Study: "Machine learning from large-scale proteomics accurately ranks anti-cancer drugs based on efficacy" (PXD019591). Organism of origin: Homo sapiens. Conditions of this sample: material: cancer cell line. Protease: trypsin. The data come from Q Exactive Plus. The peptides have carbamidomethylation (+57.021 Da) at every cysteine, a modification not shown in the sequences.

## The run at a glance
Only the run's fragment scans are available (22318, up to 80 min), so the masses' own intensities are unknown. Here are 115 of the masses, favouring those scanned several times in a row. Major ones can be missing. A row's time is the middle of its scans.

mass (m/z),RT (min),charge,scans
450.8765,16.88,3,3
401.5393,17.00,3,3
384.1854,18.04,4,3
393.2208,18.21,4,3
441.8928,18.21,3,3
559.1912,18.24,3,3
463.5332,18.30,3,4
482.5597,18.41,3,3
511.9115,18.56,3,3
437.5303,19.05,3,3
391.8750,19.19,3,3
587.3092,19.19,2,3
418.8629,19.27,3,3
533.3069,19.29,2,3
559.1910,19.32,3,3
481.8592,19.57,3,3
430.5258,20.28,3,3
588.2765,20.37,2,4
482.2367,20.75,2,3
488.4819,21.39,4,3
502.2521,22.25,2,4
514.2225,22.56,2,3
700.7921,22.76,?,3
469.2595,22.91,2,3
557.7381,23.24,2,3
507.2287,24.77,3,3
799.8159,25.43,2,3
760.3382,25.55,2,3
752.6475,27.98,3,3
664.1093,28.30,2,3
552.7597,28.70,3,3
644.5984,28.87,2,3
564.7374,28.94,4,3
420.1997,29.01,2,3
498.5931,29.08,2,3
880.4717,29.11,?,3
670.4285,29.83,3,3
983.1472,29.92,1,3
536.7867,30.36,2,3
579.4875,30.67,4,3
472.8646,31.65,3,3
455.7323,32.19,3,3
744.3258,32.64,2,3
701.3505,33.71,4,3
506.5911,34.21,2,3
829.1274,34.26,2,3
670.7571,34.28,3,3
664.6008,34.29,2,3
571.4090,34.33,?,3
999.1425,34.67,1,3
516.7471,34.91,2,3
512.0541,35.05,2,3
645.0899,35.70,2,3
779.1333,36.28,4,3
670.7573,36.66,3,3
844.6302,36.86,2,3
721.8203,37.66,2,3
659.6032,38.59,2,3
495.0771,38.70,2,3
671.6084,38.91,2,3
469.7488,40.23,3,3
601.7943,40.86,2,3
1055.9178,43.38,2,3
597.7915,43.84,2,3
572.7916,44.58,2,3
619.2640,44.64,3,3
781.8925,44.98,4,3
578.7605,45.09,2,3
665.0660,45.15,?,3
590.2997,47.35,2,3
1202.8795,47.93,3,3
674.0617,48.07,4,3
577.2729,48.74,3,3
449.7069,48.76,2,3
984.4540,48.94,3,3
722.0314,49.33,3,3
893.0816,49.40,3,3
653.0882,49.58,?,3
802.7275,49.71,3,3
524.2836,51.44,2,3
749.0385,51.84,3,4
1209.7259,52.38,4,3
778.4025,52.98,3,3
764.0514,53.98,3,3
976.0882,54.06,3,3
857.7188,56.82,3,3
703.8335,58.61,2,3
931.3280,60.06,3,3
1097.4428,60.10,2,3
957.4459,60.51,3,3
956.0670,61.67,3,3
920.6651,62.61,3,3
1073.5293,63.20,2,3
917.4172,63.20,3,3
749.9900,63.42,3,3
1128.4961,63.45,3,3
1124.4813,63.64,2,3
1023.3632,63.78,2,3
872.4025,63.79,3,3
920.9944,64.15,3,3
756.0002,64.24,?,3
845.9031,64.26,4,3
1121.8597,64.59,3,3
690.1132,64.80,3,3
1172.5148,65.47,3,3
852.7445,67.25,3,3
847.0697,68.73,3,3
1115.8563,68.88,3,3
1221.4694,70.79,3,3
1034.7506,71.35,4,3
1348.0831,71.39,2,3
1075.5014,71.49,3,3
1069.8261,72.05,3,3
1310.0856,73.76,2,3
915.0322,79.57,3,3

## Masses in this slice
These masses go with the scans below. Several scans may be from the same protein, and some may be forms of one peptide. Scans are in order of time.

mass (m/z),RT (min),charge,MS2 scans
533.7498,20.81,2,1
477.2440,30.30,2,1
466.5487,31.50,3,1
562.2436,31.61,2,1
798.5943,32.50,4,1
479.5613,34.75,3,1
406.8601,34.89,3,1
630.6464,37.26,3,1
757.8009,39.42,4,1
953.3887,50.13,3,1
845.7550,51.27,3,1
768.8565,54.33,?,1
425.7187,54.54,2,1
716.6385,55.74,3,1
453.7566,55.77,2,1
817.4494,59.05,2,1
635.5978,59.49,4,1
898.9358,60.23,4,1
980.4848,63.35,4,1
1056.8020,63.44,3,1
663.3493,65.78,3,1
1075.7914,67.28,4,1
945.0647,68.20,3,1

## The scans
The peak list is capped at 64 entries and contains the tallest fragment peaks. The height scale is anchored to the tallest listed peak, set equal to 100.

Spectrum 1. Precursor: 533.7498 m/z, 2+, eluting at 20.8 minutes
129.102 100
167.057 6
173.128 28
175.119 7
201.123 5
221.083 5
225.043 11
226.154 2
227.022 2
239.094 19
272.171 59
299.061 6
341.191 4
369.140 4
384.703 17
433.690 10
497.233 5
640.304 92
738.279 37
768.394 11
ID: SIKPSDS(+79.97)PR - good, 95%
Peaks accounted for: [(173.13, "a2"), (175.12, "y1"), (201.12, "b2"), (226.15, "internal KP"), (272.17, "y2"), (341.19, "y3-98"), (384.70, "y7-98^2"), (433.69, "y7^2"), (640.30, "y6-98"), (738.28, "y6"), (768.39, "y7-98")]

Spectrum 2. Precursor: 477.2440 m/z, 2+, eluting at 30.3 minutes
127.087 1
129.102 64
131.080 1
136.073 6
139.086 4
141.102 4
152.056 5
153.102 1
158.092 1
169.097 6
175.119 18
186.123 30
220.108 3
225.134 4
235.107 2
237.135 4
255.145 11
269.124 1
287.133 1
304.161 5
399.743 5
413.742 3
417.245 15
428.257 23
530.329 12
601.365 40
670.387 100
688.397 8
ID: GKS(+79.97)ALLER - firm, 99%
Peaks accounted for: [(158.09, "y1-17"), (169.10, "b2-17"), (175.12, "y1"), (186.12, "b2"), (255.15, "b3-98"), (269.12, "b5^2"), (287.13, "y2-17"), (304.16, "y2"), (399.74, "y7-98^2"), (417.25, "y3"), (428.26, "p-98^2"), (530.33, "y4"), (601.37, "y5"), (670.39, "y6-98")]

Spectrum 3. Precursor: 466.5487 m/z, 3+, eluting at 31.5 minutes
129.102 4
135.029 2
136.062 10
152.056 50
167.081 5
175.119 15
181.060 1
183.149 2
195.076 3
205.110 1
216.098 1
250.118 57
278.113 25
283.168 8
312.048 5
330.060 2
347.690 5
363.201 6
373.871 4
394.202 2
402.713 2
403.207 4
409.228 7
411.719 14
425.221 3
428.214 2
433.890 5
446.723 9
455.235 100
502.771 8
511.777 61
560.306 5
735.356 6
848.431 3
ID: (-17.03)-QS(+79.97)PLSQERPHR - firm, 99%
Peaks accounted for: [(175.12, "y1"), (181.06, "b2-98"), (216.10, "internal SQ"), (278.11, "b3-98"), (283.17, "y4^2"), (347.69, "y5^2"), (373.87, "y9^3"), (402.71, "y6-18^2"), (403.21, "y6-17^2"), (409.23, "y3"), (411.72, "y6^2"), (433.89, "p-98^3"), (446.72, "y7-17^2"), (455.24, "y7^2"), (502.77, "y8-18^2"), (511.78, "y8^2"), (560.31, "y9^2")]

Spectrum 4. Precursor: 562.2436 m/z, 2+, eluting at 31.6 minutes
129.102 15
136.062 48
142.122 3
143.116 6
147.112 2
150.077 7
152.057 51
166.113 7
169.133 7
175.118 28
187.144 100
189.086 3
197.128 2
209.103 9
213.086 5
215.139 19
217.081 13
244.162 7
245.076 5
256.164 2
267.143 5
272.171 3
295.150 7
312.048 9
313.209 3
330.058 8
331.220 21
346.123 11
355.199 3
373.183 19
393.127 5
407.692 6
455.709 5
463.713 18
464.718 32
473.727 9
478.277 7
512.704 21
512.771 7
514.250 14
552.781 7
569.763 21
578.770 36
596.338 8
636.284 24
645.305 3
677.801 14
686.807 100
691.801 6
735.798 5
ID: unassigned

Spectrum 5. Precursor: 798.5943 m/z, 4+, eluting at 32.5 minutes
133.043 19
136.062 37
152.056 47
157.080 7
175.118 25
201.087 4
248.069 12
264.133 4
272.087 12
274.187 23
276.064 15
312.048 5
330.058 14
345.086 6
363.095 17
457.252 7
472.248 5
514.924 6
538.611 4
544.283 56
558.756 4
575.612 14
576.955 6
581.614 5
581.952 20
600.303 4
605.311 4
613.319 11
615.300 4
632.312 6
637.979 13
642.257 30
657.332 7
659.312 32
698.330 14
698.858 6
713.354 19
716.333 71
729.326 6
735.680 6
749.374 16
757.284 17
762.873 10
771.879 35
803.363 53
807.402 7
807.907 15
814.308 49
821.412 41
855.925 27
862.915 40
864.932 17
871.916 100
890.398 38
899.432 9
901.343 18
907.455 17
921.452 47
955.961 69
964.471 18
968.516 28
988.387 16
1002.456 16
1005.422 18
ID: (+42.01)-ASPPHQQLLHHHSTEVSCDSSGDSNS(+79.97)VR - good, 95%
Peaks accounted for: [(133.04, "Imm-C(cam)"), (175.12, "y1"), (201.09, "b2"), (248.07, "internal SC"), (274.19, "y2"), (276.06, "internal CD"), (345.09, "internal SCD-18"), (363.10, "internal SCD"), (457.25, "y4-98"), (538.61, "b14^3"), (544.28, "y5-98"), (581.61, "b15^3"), (642.26, "y5"), (659.31, "y6-98"), (713.35, "b12^2"), (716.33, "y7-98"), (757.28, "y6"), (803.36, "y8-98"), (807.40, "b14^2"), (814.31, "y7"), (862.92, "b15-18^2"), (871.92, "b15^2"), (890.40, "y9-98"), (901.34, "y8"), (921.45, "b16^2"), (955.96, "b17-18^2"), (988.39, "y9"), (1005.42, "y10-98")]

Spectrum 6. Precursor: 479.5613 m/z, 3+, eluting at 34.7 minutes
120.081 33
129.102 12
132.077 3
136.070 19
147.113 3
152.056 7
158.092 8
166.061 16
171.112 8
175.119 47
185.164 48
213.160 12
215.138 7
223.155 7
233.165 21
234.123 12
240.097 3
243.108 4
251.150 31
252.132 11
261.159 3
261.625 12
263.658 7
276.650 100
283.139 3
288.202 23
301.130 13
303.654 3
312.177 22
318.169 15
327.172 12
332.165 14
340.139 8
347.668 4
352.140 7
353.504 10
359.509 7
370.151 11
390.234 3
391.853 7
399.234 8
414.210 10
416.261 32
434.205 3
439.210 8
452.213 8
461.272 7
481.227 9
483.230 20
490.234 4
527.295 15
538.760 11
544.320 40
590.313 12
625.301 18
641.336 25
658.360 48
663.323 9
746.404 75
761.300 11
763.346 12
ID: IHYS(+79.97)PTNQQLR - firm, 99%
Peaks accounted for: [(158.09, "y1-17"), (175.12, "y1"), (223.16, "a2"), (251.15, "b2"), (288.20, "y2"), (399.23, "y3-17"), (414.21, "b3"), (416.26, "y3"), (483.23, "b4-98"), (527.30, "y4-17"), (544.32, "y4"), (641.34, "y5-17"), (658.36, "y5"), (761.30, "b6-18")]

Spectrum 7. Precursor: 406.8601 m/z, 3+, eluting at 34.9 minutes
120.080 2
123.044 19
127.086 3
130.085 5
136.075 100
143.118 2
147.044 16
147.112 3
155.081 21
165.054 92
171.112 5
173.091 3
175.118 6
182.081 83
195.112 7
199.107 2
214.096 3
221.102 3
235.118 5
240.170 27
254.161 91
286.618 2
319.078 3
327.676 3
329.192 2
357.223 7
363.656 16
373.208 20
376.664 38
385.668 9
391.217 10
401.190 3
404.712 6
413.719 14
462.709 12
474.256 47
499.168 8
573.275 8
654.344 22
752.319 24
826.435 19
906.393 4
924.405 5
ID: RPHT(+79.97)PTPGIY - good, 95%
Peaks accounted for: [(127.09, "internal PG-28"), (136.08, "Imm-Y"), (143.12, "internal GI-28"), (155.08, "internal PG"), (171.11, "internal GI"), (182.08, "y1"), (199.11, "internal PT"), (235.12, "internal PH"), (254.16, "b2"), (286.62, "b4^2"), (319.08, "internal HT(+79.97)"), (373.21, "b3-18"), (376.66, "b6-18^2"), (385.67, "b6^2"), (391.22, "b3"), (401.19, "p-17^3"), (413.72, "b8-98^2"), (462.71, "b8^2"), (474.26, "b4-98"), (752.32, "b6-18"), (826.44, "b8-98"), (906.39, "b8-18"), (924.41, "b8")]

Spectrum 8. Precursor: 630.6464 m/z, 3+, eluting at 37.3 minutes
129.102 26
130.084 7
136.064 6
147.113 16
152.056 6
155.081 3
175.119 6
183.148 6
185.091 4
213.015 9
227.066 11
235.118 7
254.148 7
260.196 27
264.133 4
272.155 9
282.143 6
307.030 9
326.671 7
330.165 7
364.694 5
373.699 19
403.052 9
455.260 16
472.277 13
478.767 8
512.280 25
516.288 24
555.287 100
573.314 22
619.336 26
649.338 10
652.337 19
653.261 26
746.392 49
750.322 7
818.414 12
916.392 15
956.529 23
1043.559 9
ID: RTLS(+79.97)DPPSPLPHGPPNK - fair, 65%; else RT(+79.97)LSDPPSPLPHGPPNK - speculative, 35%
Peaks accounted for (best match): [(129.10, "y1-18"), (130.08, "y1-17"), (147.11, "y1"), (155.08, "internal GP"), (185.09, "internal PS"), (235.12, "internal PH"), (264.13, "internal PPS-18"), (282.14, "internal PPS"), (326.67, "b6-98^2"), (373.70, "y7^2"), (455.26, "y4"), (478.77, "y9^2"), (512.28, "y5"), (555.29, "b5-98"), (619.34, "y12^2"), (649.34, "y6"), (652.34, "b6-98"), (653.26, "b5"), (746.39, "y7"), (750.32, "b6"), (916.39, "b8-18"), (956.53, "y9"), (1043.56, "y10")]

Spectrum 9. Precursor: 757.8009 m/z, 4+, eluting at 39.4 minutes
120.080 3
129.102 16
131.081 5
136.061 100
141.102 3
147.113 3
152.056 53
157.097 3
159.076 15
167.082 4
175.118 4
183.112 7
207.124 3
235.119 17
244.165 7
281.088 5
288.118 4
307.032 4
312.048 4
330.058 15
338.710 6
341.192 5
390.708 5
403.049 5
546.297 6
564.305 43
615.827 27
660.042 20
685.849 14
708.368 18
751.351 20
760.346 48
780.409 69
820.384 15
ID: LS(+79.97)PERSSDS(+79.97)ES(+79.97)NENEPHLPHGVSQR - speculative, 15%; else LS(+79.97)PERSS(+79.97)DSES(+79.97)NENEPHLPHGVSQR - speculative, 15%; else LS(+79.97)PERS(+79.97)SDSES(+79.97)NENEPHLPHGVSQR - speculative, 15%; else LS(+79.97)PERSS(+79.97)DS(+79.97)ESNENEPHLPHGVSQR - speculative, 15%; else something else - tentative, 40%
Peaks accounted for (best match): [(175.12, "y1"), (183.11, "b2-98"), (281.09, "b2"), (390.71, "y7^2"), (546.30, "y5"), (564.31, "y10^2"), (685.85, "y12^2"), (780.41, "y7")]

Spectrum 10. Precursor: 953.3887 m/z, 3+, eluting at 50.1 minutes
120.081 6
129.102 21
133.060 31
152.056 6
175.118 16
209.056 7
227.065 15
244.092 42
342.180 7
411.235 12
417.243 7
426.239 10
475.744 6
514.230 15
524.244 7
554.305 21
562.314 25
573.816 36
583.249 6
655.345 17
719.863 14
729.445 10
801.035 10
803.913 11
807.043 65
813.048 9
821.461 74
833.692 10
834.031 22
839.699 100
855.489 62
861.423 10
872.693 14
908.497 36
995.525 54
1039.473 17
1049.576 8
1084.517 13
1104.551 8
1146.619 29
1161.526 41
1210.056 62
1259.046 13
ID: DQPPFGDS(+79.97)DDS(+79.97)VEADKSSPGIHLER - firm, 99%
Peaks accounted for: [(120.08, "Imm-F"), (175.12, "y1"), (227.07, "b2-17"), (244.09, "b2"), (342.18, "internal PPF"), (411.24, "y7^2"), (417.24, "y3"), (514.23, "internal PPFGD"), (554.31, "y4"), (562.31, "y10^2"), (655.35, "y12^2"), (719.86, "y13^2"), (803.91, "y15-98^2"), (821.46, "y7"), (861.42, "y16-98^2"), (908.50, "y8"), (995.53, "y9"), (1259.05, "y23-98^2")]

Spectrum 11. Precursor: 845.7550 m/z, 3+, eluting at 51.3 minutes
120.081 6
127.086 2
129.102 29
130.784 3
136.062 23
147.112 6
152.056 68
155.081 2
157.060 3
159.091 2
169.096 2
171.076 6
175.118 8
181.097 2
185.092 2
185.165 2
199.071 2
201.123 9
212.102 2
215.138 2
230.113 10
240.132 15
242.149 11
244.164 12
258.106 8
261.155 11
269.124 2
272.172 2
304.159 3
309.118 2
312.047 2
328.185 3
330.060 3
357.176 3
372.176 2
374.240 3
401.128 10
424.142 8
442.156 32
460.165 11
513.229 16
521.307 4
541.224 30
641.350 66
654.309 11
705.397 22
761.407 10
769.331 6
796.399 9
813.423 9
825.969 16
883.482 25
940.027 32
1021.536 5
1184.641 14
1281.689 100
ID: S(+79.97)STSDVLDIQKPPLSHQTFLNK - tentative, 40%; else SS(+79.97)TSDVLDIQKPPLSHQTFLNK - speculative, 35%; else SSTS(+79.97)DVLDIQKPPLSHQTFLNK - speculative, 15%; else SST(+79.97)SDVLDIQKPPLSHQTFLNK - speculative, 10%
Peaks accounted for (best match): [(120.08, "Imm-F"), (129.10, "y1-18"), (147.11, "y1"), (157.06, "b2-98"), (201.12, "internal LS"), (212.10, "internal QT-18"), (230.11, "internal QT"), (242.15, "internal IQ"), (258.11, "b3-98"), (261.16, "y2"), (328.19, "internal DVL"), (357.18, "internal DIQ"), (374.24, "y3"), (460.17, "b5-98"), (521.31, "y4"), (641.35, "y11^2"), (705.40, "y12^2"), (825.97, "y14^2"), (883.48, "y15^2"), (940.03, "y16^2"), (1184.64, "y10"), (1281.69, "y11")]

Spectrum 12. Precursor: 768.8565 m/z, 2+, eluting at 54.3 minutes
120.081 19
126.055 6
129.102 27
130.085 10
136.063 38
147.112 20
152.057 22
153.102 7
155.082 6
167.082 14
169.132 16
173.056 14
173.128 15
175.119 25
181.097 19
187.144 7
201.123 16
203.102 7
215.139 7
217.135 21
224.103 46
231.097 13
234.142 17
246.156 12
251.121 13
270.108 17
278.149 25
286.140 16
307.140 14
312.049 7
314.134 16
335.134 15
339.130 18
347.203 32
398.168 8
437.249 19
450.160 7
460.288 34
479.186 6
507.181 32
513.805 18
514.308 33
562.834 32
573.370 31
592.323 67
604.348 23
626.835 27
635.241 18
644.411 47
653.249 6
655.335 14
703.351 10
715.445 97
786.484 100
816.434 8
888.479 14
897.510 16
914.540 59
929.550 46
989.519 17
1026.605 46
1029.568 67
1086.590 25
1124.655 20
ID: EGS(+79.97)PGDQAAALLTAR - firm, 99%
Peaks accounted for: [(155.08, "internal PG"), (173.06, "internal GD"), (175.12, "y1"), (187.14, "internal LT-28"), (215.14, "internal LT"), (246.16, "y2"), (270.11, "internal PGD"), (347.20, "y3"), (398.17, "internal PGDQ"), (460.29, "y4"), (573.37, "y5"), (592.32, "y12^2"), (626.84, "y13-98^2"), (644.41, "y6"), (653.25, "b7-98"), (715.45, "y7"), (786.48, "y8"), (897.51, "y9-17"), (914.54, "y9"), (1029.57, "y10"), (1086.59, "y11")]

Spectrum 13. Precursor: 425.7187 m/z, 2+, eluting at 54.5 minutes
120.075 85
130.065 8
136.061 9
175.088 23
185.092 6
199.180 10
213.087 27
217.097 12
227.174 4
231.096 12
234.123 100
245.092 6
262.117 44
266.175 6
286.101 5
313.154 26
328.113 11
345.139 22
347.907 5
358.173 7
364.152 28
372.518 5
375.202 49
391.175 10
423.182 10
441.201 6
ID: none found

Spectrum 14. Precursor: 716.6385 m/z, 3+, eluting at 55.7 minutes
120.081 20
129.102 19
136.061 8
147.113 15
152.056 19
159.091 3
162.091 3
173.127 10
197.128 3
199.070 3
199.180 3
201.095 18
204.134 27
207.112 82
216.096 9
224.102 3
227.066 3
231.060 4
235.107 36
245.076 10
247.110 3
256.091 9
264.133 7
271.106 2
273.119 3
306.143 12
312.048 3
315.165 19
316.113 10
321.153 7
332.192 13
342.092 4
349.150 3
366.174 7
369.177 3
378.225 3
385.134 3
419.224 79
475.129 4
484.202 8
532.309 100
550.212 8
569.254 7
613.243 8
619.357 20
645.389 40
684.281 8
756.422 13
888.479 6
ID: SFAEDIS(+79.97)ADEDDQILSQGK - firm, 99%
Peaks accounted for: [(120.08, "Imm-F"), (129.10, "y1-18"), (147.11, "y1"), (204.13, "y2"), (207.11, "a2"), (216.10, "internal SQ"), (227.07, "internal ED-18"), (231.06, "internal DD"), (235.11, "b2"), (245.08, "internal ED"), (273.12, "internal SQG"), (306.14, "b3"), (315.17, "y3-17"), (316.11, "internal AED"), (332.19, "y3"), (378.23, "y7-18^2"), (419.22, "y4"), (475.13, "internal DEDD"), (532.31, "y5"), (550.21, "b5"), (645.39, "y6"), (756.42, "y7-17"), (888.48, "y8")]

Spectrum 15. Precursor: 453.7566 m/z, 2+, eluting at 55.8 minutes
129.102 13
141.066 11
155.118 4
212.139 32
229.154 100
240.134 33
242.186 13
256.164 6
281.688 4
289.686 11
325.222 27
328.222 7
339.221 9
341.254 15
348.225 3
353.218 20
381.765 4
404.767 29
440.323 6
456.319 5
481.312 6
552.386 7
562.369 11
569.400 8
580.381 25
ID: GT(+79.97)VIKVPL - firm, 99%
Peaks accounted for: [(141.07, "b2-98"), (229.15, "y2"), (240.13, "b3-98"), (242.19, "internal IK"), (325.22, "internal KVP"), (328.22, "y3"), (339.22, "b7-98^2"), (341.25, "internal VIK"), (353.22, "b4-98"), (404.77, "p-98^2"), (440.32, "internal VIKV"), (456.32, "y4"), (481.31, "b5-98"), (552.39, "y5-17"), (569.40, "y5"), (580.38, "b6-98")]

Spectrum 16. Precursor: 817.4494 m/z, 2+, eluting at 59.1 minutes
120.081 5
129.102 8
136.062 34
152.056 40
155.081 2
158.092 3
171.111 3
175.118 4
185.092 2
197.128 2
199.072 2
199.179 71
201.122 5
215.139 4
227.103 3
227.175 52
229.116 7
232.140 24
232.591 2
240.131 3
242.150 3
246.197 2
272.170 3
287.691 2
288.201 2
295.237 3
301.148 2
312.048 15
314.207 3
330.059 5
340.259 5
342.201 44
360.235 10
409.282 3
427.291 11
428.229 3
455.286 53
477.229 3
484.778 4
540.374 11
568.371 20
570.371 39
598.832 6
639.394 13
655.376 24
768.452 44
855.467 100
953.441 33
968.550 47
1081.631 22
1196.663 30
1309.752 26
ID: IILDLISES(+79.97)PIKGR - firm, 98%
Peaks accounted for: [(158.09, "y1-17"), (175.12, "y1"), (199.18, "a2"), (201.12, "internal IS"), (227.18, "b2"), (229.12, "internal LD"), (232.14, "y2"), (314.21, "internal LIS"), (340.26, "b3"), (342.20, "internal ILD"), (360.24, "y3"), (427.29, "a4"), (455.29, "b4"), (477.23, "y8^2"), (484.78, "y9-98^2"), (540.37, "a5"), (568.37, "b5"), (570.37, "y5"), (598.83, "y11-98^2"), (639.39, "y6-98"), (655.38, "y12-98^2"), (768.45, "p-98^2"), (855.47, "y8-98"), (953.44, "y8"), (968.55, "y9-98"), (1081.63, "y10-98"), (1196.66, "y11-98"), (1309.75, "y12-98")]

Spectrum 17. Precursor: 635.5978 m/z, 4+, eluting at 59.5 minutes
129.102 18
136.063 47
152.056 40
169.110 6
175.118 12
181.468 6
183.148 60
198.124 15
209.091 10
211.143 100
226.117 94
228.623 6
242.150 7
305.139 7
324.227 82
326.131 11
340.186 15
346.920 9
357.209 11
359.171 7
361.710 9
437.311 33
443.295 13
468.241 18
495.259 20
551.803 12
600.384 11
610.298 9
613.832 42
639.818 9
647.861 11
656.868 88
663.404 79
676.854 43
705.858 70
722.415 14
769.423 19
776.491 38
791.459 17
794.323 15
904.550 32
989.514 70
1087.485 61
ID: LPLLPELQPQPLLPQHDS(+79.97)PAKK - firm, 99%
Peaks accounted for: [(129.10, "y1-18"), (183.15, "a2"), (198.12, "internal QP-28"), (211.14, "b2"), (226.12, "internal QP"), (242.15, "internal LQ"), (324.23, "b3"), (340.19, "internal LPE"), (437.31, "b4"), (443.30, "y4"), (468.24, "internal PELQ"), (495.26, "y9-98^2"), (551.80, "y10-98^2"), (610.30, "y5"), (656.87, "y12-98^2"), (663.40, "b6"), (705.86, "y12^2"), (769.42, "y14-98^2"), (776.49, "b7"), (904.55, "b8"), (989.51, "y9-98"), (1087.49, "y9")]

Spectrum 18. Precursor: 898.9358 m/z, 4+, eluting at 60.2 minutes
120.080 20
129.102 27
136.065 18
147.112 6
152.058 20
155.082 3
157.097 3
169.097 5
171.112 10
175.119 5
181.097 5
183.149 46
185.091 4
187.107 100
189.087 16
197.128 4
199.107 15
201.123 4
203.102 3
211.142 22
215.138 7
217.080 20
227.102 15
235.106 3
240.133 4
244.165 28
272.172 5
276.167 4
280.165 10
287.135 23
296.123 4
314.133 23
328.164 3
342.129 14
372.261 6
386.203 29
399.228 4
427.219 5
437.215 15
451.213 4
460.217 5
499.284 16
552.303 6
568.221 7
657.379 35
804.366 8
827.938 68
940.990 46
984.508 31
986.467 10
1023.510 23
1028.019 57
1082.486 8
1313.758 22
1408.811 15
ID: SEPLPTFNQFS(+79.97)PISSPEPEDPIKDNGFGIKPK - fair, 80%; else SEPLPT(+79.97)FNQFSPISSPEPEDPIKDNGFGIKPK - speculative, 10%
Peaks accounted for (best match): [(120.08, "Imm-F"), (129.10, "y1-18"), (147.11, "y1"), (157.10, "internal SP-28"), (171.11, "internal GI"), (181.10, "internal PT-18"), (183.15, "internal PL-28"), (185.09, "internal SP"), (189.09, "a2"), (199.11, "internal PT"), (201.12, "internal IS"), (211.14, "internal PL"), (217.08, "b2"), (227.10, "internal EP"), (244.17, "y2"), (296.12, "b3-18"), (314.13, "b3"), (342.13, "internal PED"), (372.26, "y3"), (427.22, "b4"), (460.22, "internal PTFN"), (552.30, "y10^2"), (568.22, "internal PEPED"), (657.38, "y12^2"), (827.94, "y15^2"), (940.99, "y17^2"), (984.51, "y18^2"), (1028.02, "y19^2"), (1313.76, "y12")]

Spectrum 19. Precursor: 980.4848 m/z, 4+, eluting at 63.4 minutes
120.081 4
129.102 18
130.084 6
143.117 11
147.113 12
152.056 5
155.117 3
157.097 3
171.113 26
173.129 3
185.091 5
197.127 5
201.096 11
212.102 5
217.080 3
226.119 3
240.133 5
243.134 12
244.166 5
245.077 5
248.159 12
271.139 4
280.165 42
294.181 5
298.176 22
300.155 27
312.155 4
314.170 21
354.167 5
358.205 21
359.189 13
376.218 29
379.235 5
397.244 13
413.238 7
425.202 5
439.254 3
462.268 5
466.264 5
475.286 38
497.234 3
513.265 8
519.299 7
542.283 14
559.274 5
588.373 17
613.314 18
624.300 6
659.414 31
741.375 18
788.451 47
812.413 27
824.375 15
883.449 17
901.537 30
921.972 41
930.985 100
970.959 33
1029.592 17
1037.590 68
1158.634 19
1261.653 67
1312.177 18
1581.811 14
ID: VAELEAQAASEVTPTGEKEGLGQGQS(+79.97)LEQLEALVQTK - fair, 75%; else VAELEAQAASEVTPT(+79.97)GEKEGLGQGQSLEQLEALVQTK - speculative, 15%; else VAELEAQAASEVT(+79.97)PTGEKEGLGQGQSLEQLEALVQTK - speculative, 5%
Peaks accounted for (best match): [(129.10, "y1-18"), (130.08, "y1-17"), (143.12, "a2"), (147.11, "y1"), (171.11, "b2"), (217.08, "internal SE"), (243.13, "internal EL"), (248.16, "y2"), (271.14, "internal AQA"), (280.17, "internal VTP-18"), (298.18, "internal VTP"), (300.16, "b3"), (314.17, "internal AEL"), (358.21, "y3-18"), (359.19, "y3-17"), (376.22, "y3"), (413.24, "b4"), (475.29, "y4"), (513.27, "internal PTGEK"), (542.28, "b5"), (588.37, "y5"), (613.31, "b6"), (659.41, "y6"), (741.38, "b7"), (788.45, "y7"), (812.41, "b8"), (883.45, "b9"), (901.54, "y8"), (1029.59, "y9"), (1158.63, "y10"), (1261.65, "y24-98^2"), (1312.18, "y25-98^2")]

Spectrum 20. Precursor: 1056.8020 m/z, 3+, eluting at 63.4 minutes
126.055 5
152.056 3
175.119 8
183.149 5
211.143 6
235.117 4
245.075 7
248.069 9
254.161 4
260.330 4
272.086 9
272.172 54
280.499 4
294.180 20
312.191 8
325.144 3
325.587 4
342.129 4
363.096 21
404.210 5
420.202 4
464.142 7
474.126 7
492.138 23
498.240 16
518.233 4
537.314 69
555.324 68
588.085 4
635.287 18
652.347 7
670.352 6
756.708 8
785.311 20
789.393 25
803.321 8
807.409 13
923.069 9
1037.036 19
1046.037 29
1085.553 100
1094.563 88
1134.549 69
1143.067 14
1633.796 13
ID: SCDEPLTPPPHS(+79.97)PTSMLQLIHDPVS(+79.97)PR - speculative, 25%; else SCDEPLTPPPHS(+79.97)PTS(+79.97)MLQLIHDPVSPR - speculative, 20%; else SCDEPLT(+79.97)PPPHS(+79.97)PTSMLQLIHDPVSPR - speculative, 15%; else SCDEPLT(+79.97)PPPHSPTSMLQLIHDPVS(+79.97)PR - speculative, 5%; else something else - speculative, 35%
Peaks accounted for (best match): [(175.12, "y1"), (183.15, "internal PL-28"), (211.14, "internal PL"), (235.12, "internal PH"), (245.08, "internal DE"), (248.07, "b2"), (254.16, "y2-18"), (272.17, "y2"), (294.18, "internal PLT-18"), (312.19, "internal PLT"), (342.13, "internal DEP"), (363.10, "b3"), (464.14, "a4"), (474.13, "b4-18"), (492.14, "b4"), (537.31, "y5-98"), (635.29, "y5"), (785.31, "b7-18"), (789.39, "y7-98"), (803.32, "b7"), (1134.55, "y20-98^2")]

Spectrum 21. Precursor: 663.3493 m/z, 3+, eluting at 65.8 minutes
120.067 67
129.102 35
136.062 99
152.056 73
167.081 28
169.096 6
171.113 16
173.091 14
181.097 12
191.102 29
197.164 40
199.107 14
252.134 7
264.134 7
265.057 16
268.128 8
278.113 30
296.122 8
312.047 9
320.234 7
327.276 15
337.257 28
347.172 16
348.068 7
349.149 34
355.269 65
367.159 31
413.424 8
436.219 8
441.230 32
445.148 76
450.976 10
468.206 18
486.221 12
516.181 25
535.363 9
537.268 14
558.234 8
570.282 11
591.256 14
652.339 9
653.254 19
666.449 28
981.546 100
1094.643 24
ID: KIIPTLEEGLQLPS(+79.97)PTAT - good, 85%; else something else - speculative, 15%
Peaks accounted for: [(120.07, "y1"), (173.09, "y2-18"), (191.10, "y2"), (327.28, "a3"), (337.26, "b3-18"), (355.27, "b3"), (441.23, "internal PTLE"), (535.36, "b5-18"), (653.25, "y6"), (666.45, "b6"), (981.55, "b9"), (1094.64, "b10")]

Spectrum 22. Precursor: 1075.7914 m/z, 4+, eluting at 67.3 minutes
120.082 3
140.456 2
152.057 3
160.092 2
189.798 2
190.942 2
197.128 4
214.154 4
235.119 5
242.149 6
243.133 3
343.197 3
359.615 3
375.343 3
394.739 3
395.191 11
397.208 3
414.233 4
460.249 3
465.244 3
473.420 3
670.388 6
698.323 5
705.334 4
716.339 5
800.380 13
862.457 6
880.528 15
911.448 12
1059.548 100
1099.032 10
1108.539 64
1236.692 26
ID: QLTACPELPHNVQEILGLAPPAEPHS(+79.97)PSPTASPLPLSPTR - speculative, 30%; else QLTACPELPHNVQEILGLAPPAEPHSPS(+79.97)PTASPLPLSPTR - speculative, 25%; else something else - tentative, 45%
Peaks accounted for (best match): [(214.15, "a2"), (235.12, "internal PH"), (242.15, "b2"), (243.13, "internal EL"), (343.20, "b3"), (395.19, "internal PPAE"), (397.21, "b4-17"), (414.23, "b4"), (460.25, "y4"), (670.39, "y6"), (705.33, "internal PHNVQE"), (800.38, "b14-18^2"), (862.46, "y17-98^2"), (880.53, "y8"), (911.45, "y17^2"), (1059.55, "y21-98^2"), (1108.54, "y21^2"), (1236.69, "y12")]

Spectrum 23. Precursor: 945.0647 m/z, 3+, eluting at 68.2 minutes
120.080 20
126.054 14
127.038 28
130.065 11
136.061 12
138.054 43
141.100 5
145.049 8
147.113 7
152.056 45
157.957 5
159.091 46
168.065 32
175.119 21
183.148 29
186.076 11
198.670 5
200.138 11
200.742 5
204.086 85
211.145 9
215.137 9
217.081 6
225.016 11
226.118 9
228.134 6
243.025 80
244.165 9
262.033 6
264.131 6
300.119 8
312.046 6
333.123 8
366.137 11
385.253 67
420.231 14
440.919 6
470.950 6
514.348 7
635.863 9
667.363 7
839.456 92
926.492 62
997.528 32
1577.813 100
ID: LEGPGDEDADGAGS(+79.97)PSDWASPLEDPLR - tentative, 40%; else LEGPGDEDADGAGSPS(+79.97)DWASPLEDPLR - speculative, 15%; else something else - tentative, 45%
Peaks accounted for (best match): [(159.09, "Imm-W"), (175.12, "y1"), (215.14, "a2"), (300.12, "internal PSD"), (385.25, "y3"), (420.23, "y7^2"), (839.46, "y7"), (926.49, "y8"), (997.53, "y9")]

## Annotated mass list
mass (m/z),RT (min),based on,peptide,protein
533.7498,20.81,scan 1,SIKPSDS(+79.97)PR,ZNF592
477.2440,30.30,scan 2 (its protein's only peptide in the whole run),GKS(+79.97)ALLER,TRAPPC5 (rests on one peptide)
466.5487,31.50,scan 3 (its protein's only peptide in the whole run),(-17.03)-QS(+79.97)PLSQERPHR,NFAM1 (rests on one peptide)
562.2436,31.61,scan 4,unlabelled,-
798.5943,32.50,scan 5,(+42.01)-ASPPHQQLLHHHSTEVSCDSSGDSNS(+79.97)VR,ADCY9
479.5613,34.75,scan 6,IHYS(+79.97)PTNQQLR,NFATC2
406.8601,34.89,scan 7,RPHT(+79.97)PTPGIY,TRA2B
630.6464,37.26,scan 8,RTLS(+79.97)DPPSPLPHGPPNK (site uncertain),ASAP1
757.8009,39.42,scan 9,LS(+79.97)PERSSDS(+79.97)ES(+79.97)NENEPHLPHGVSQR (only a guess),"ELAC2, if the peptide is right"
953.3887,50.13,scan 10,DQPPFGDS(+79.97)DDS(+79.97)VEADKSSPGIHLER,MDC1
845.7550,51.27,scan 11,S(+79.97)STSDVLDIQKPPLSHQTFLNK (site uncertain),PTPN13
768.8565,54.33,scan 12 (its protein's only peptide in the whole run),EGS(+79.97)PGDQAAALLTAR,ZNF655 (rests on one peptide)
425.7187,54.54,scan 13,unlabelled,-
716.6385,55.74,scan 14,SFAEDIS(+79.97)ADEDDQILSQGK,RRP1B
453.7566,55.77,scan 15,GT(+79.97)VIKVPL,MYO6
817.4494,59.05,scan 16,IILDLISES(+79.97)PIKGR,HNRNPK
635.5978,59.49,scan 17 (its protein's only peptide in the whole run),LPLLPELQPQPLLPQHDS(+79.97)PAKK,PANK1 (rests on one peptide)
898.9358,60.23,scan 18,SEPLPTFNQFS(+79.97)PISSPEPEDPIKDNGFGIKPK (site uncertain),ZNF592
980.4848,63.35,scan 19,VAELEAQAASEVTPTGEKEGLGQGQS(+79.97)LEQLEALVQTK (site uncertain),HOMER3
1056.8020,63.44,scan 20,SCDEPLTPPPHS(+79.97)PTSMLQLIHDPVS(+79.97)PR (only a guess),"KDM2A, if the peptide is right"
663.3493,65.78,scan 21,KIIPTLEEGLQLPS(+79.97)PTAT,HNRNPK
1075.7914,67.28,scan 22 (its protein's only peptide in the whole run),QLTACPELPHNVQEILGLAPPAEPHS(+79.97)PSPTASPLPLSPTR (only a guess),"TBC1D17, if the peptide is right (rests on one peptide)"
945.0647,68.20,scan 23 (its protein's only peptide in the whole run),LEGPGDEDADGAGS(+79.97)PSDWASPLEDPLR (only a guess),"TBC1D12, if the peptide is right (rests on one peptide)"

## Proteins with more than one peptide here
- Scans 1 and 18: 2 peptides of Zinc finger protein 592 (ZNF592, Q92610). These scans cover residues 132-163 and 342-350 of its 1267 residues.
- Scans 16 and 21: 2 peptides of Heterogeneous nuclear ribonucleoprotein K (HNRNPK, P61978). These scans cover residues 103-120 and 208-221 of its 463 residues.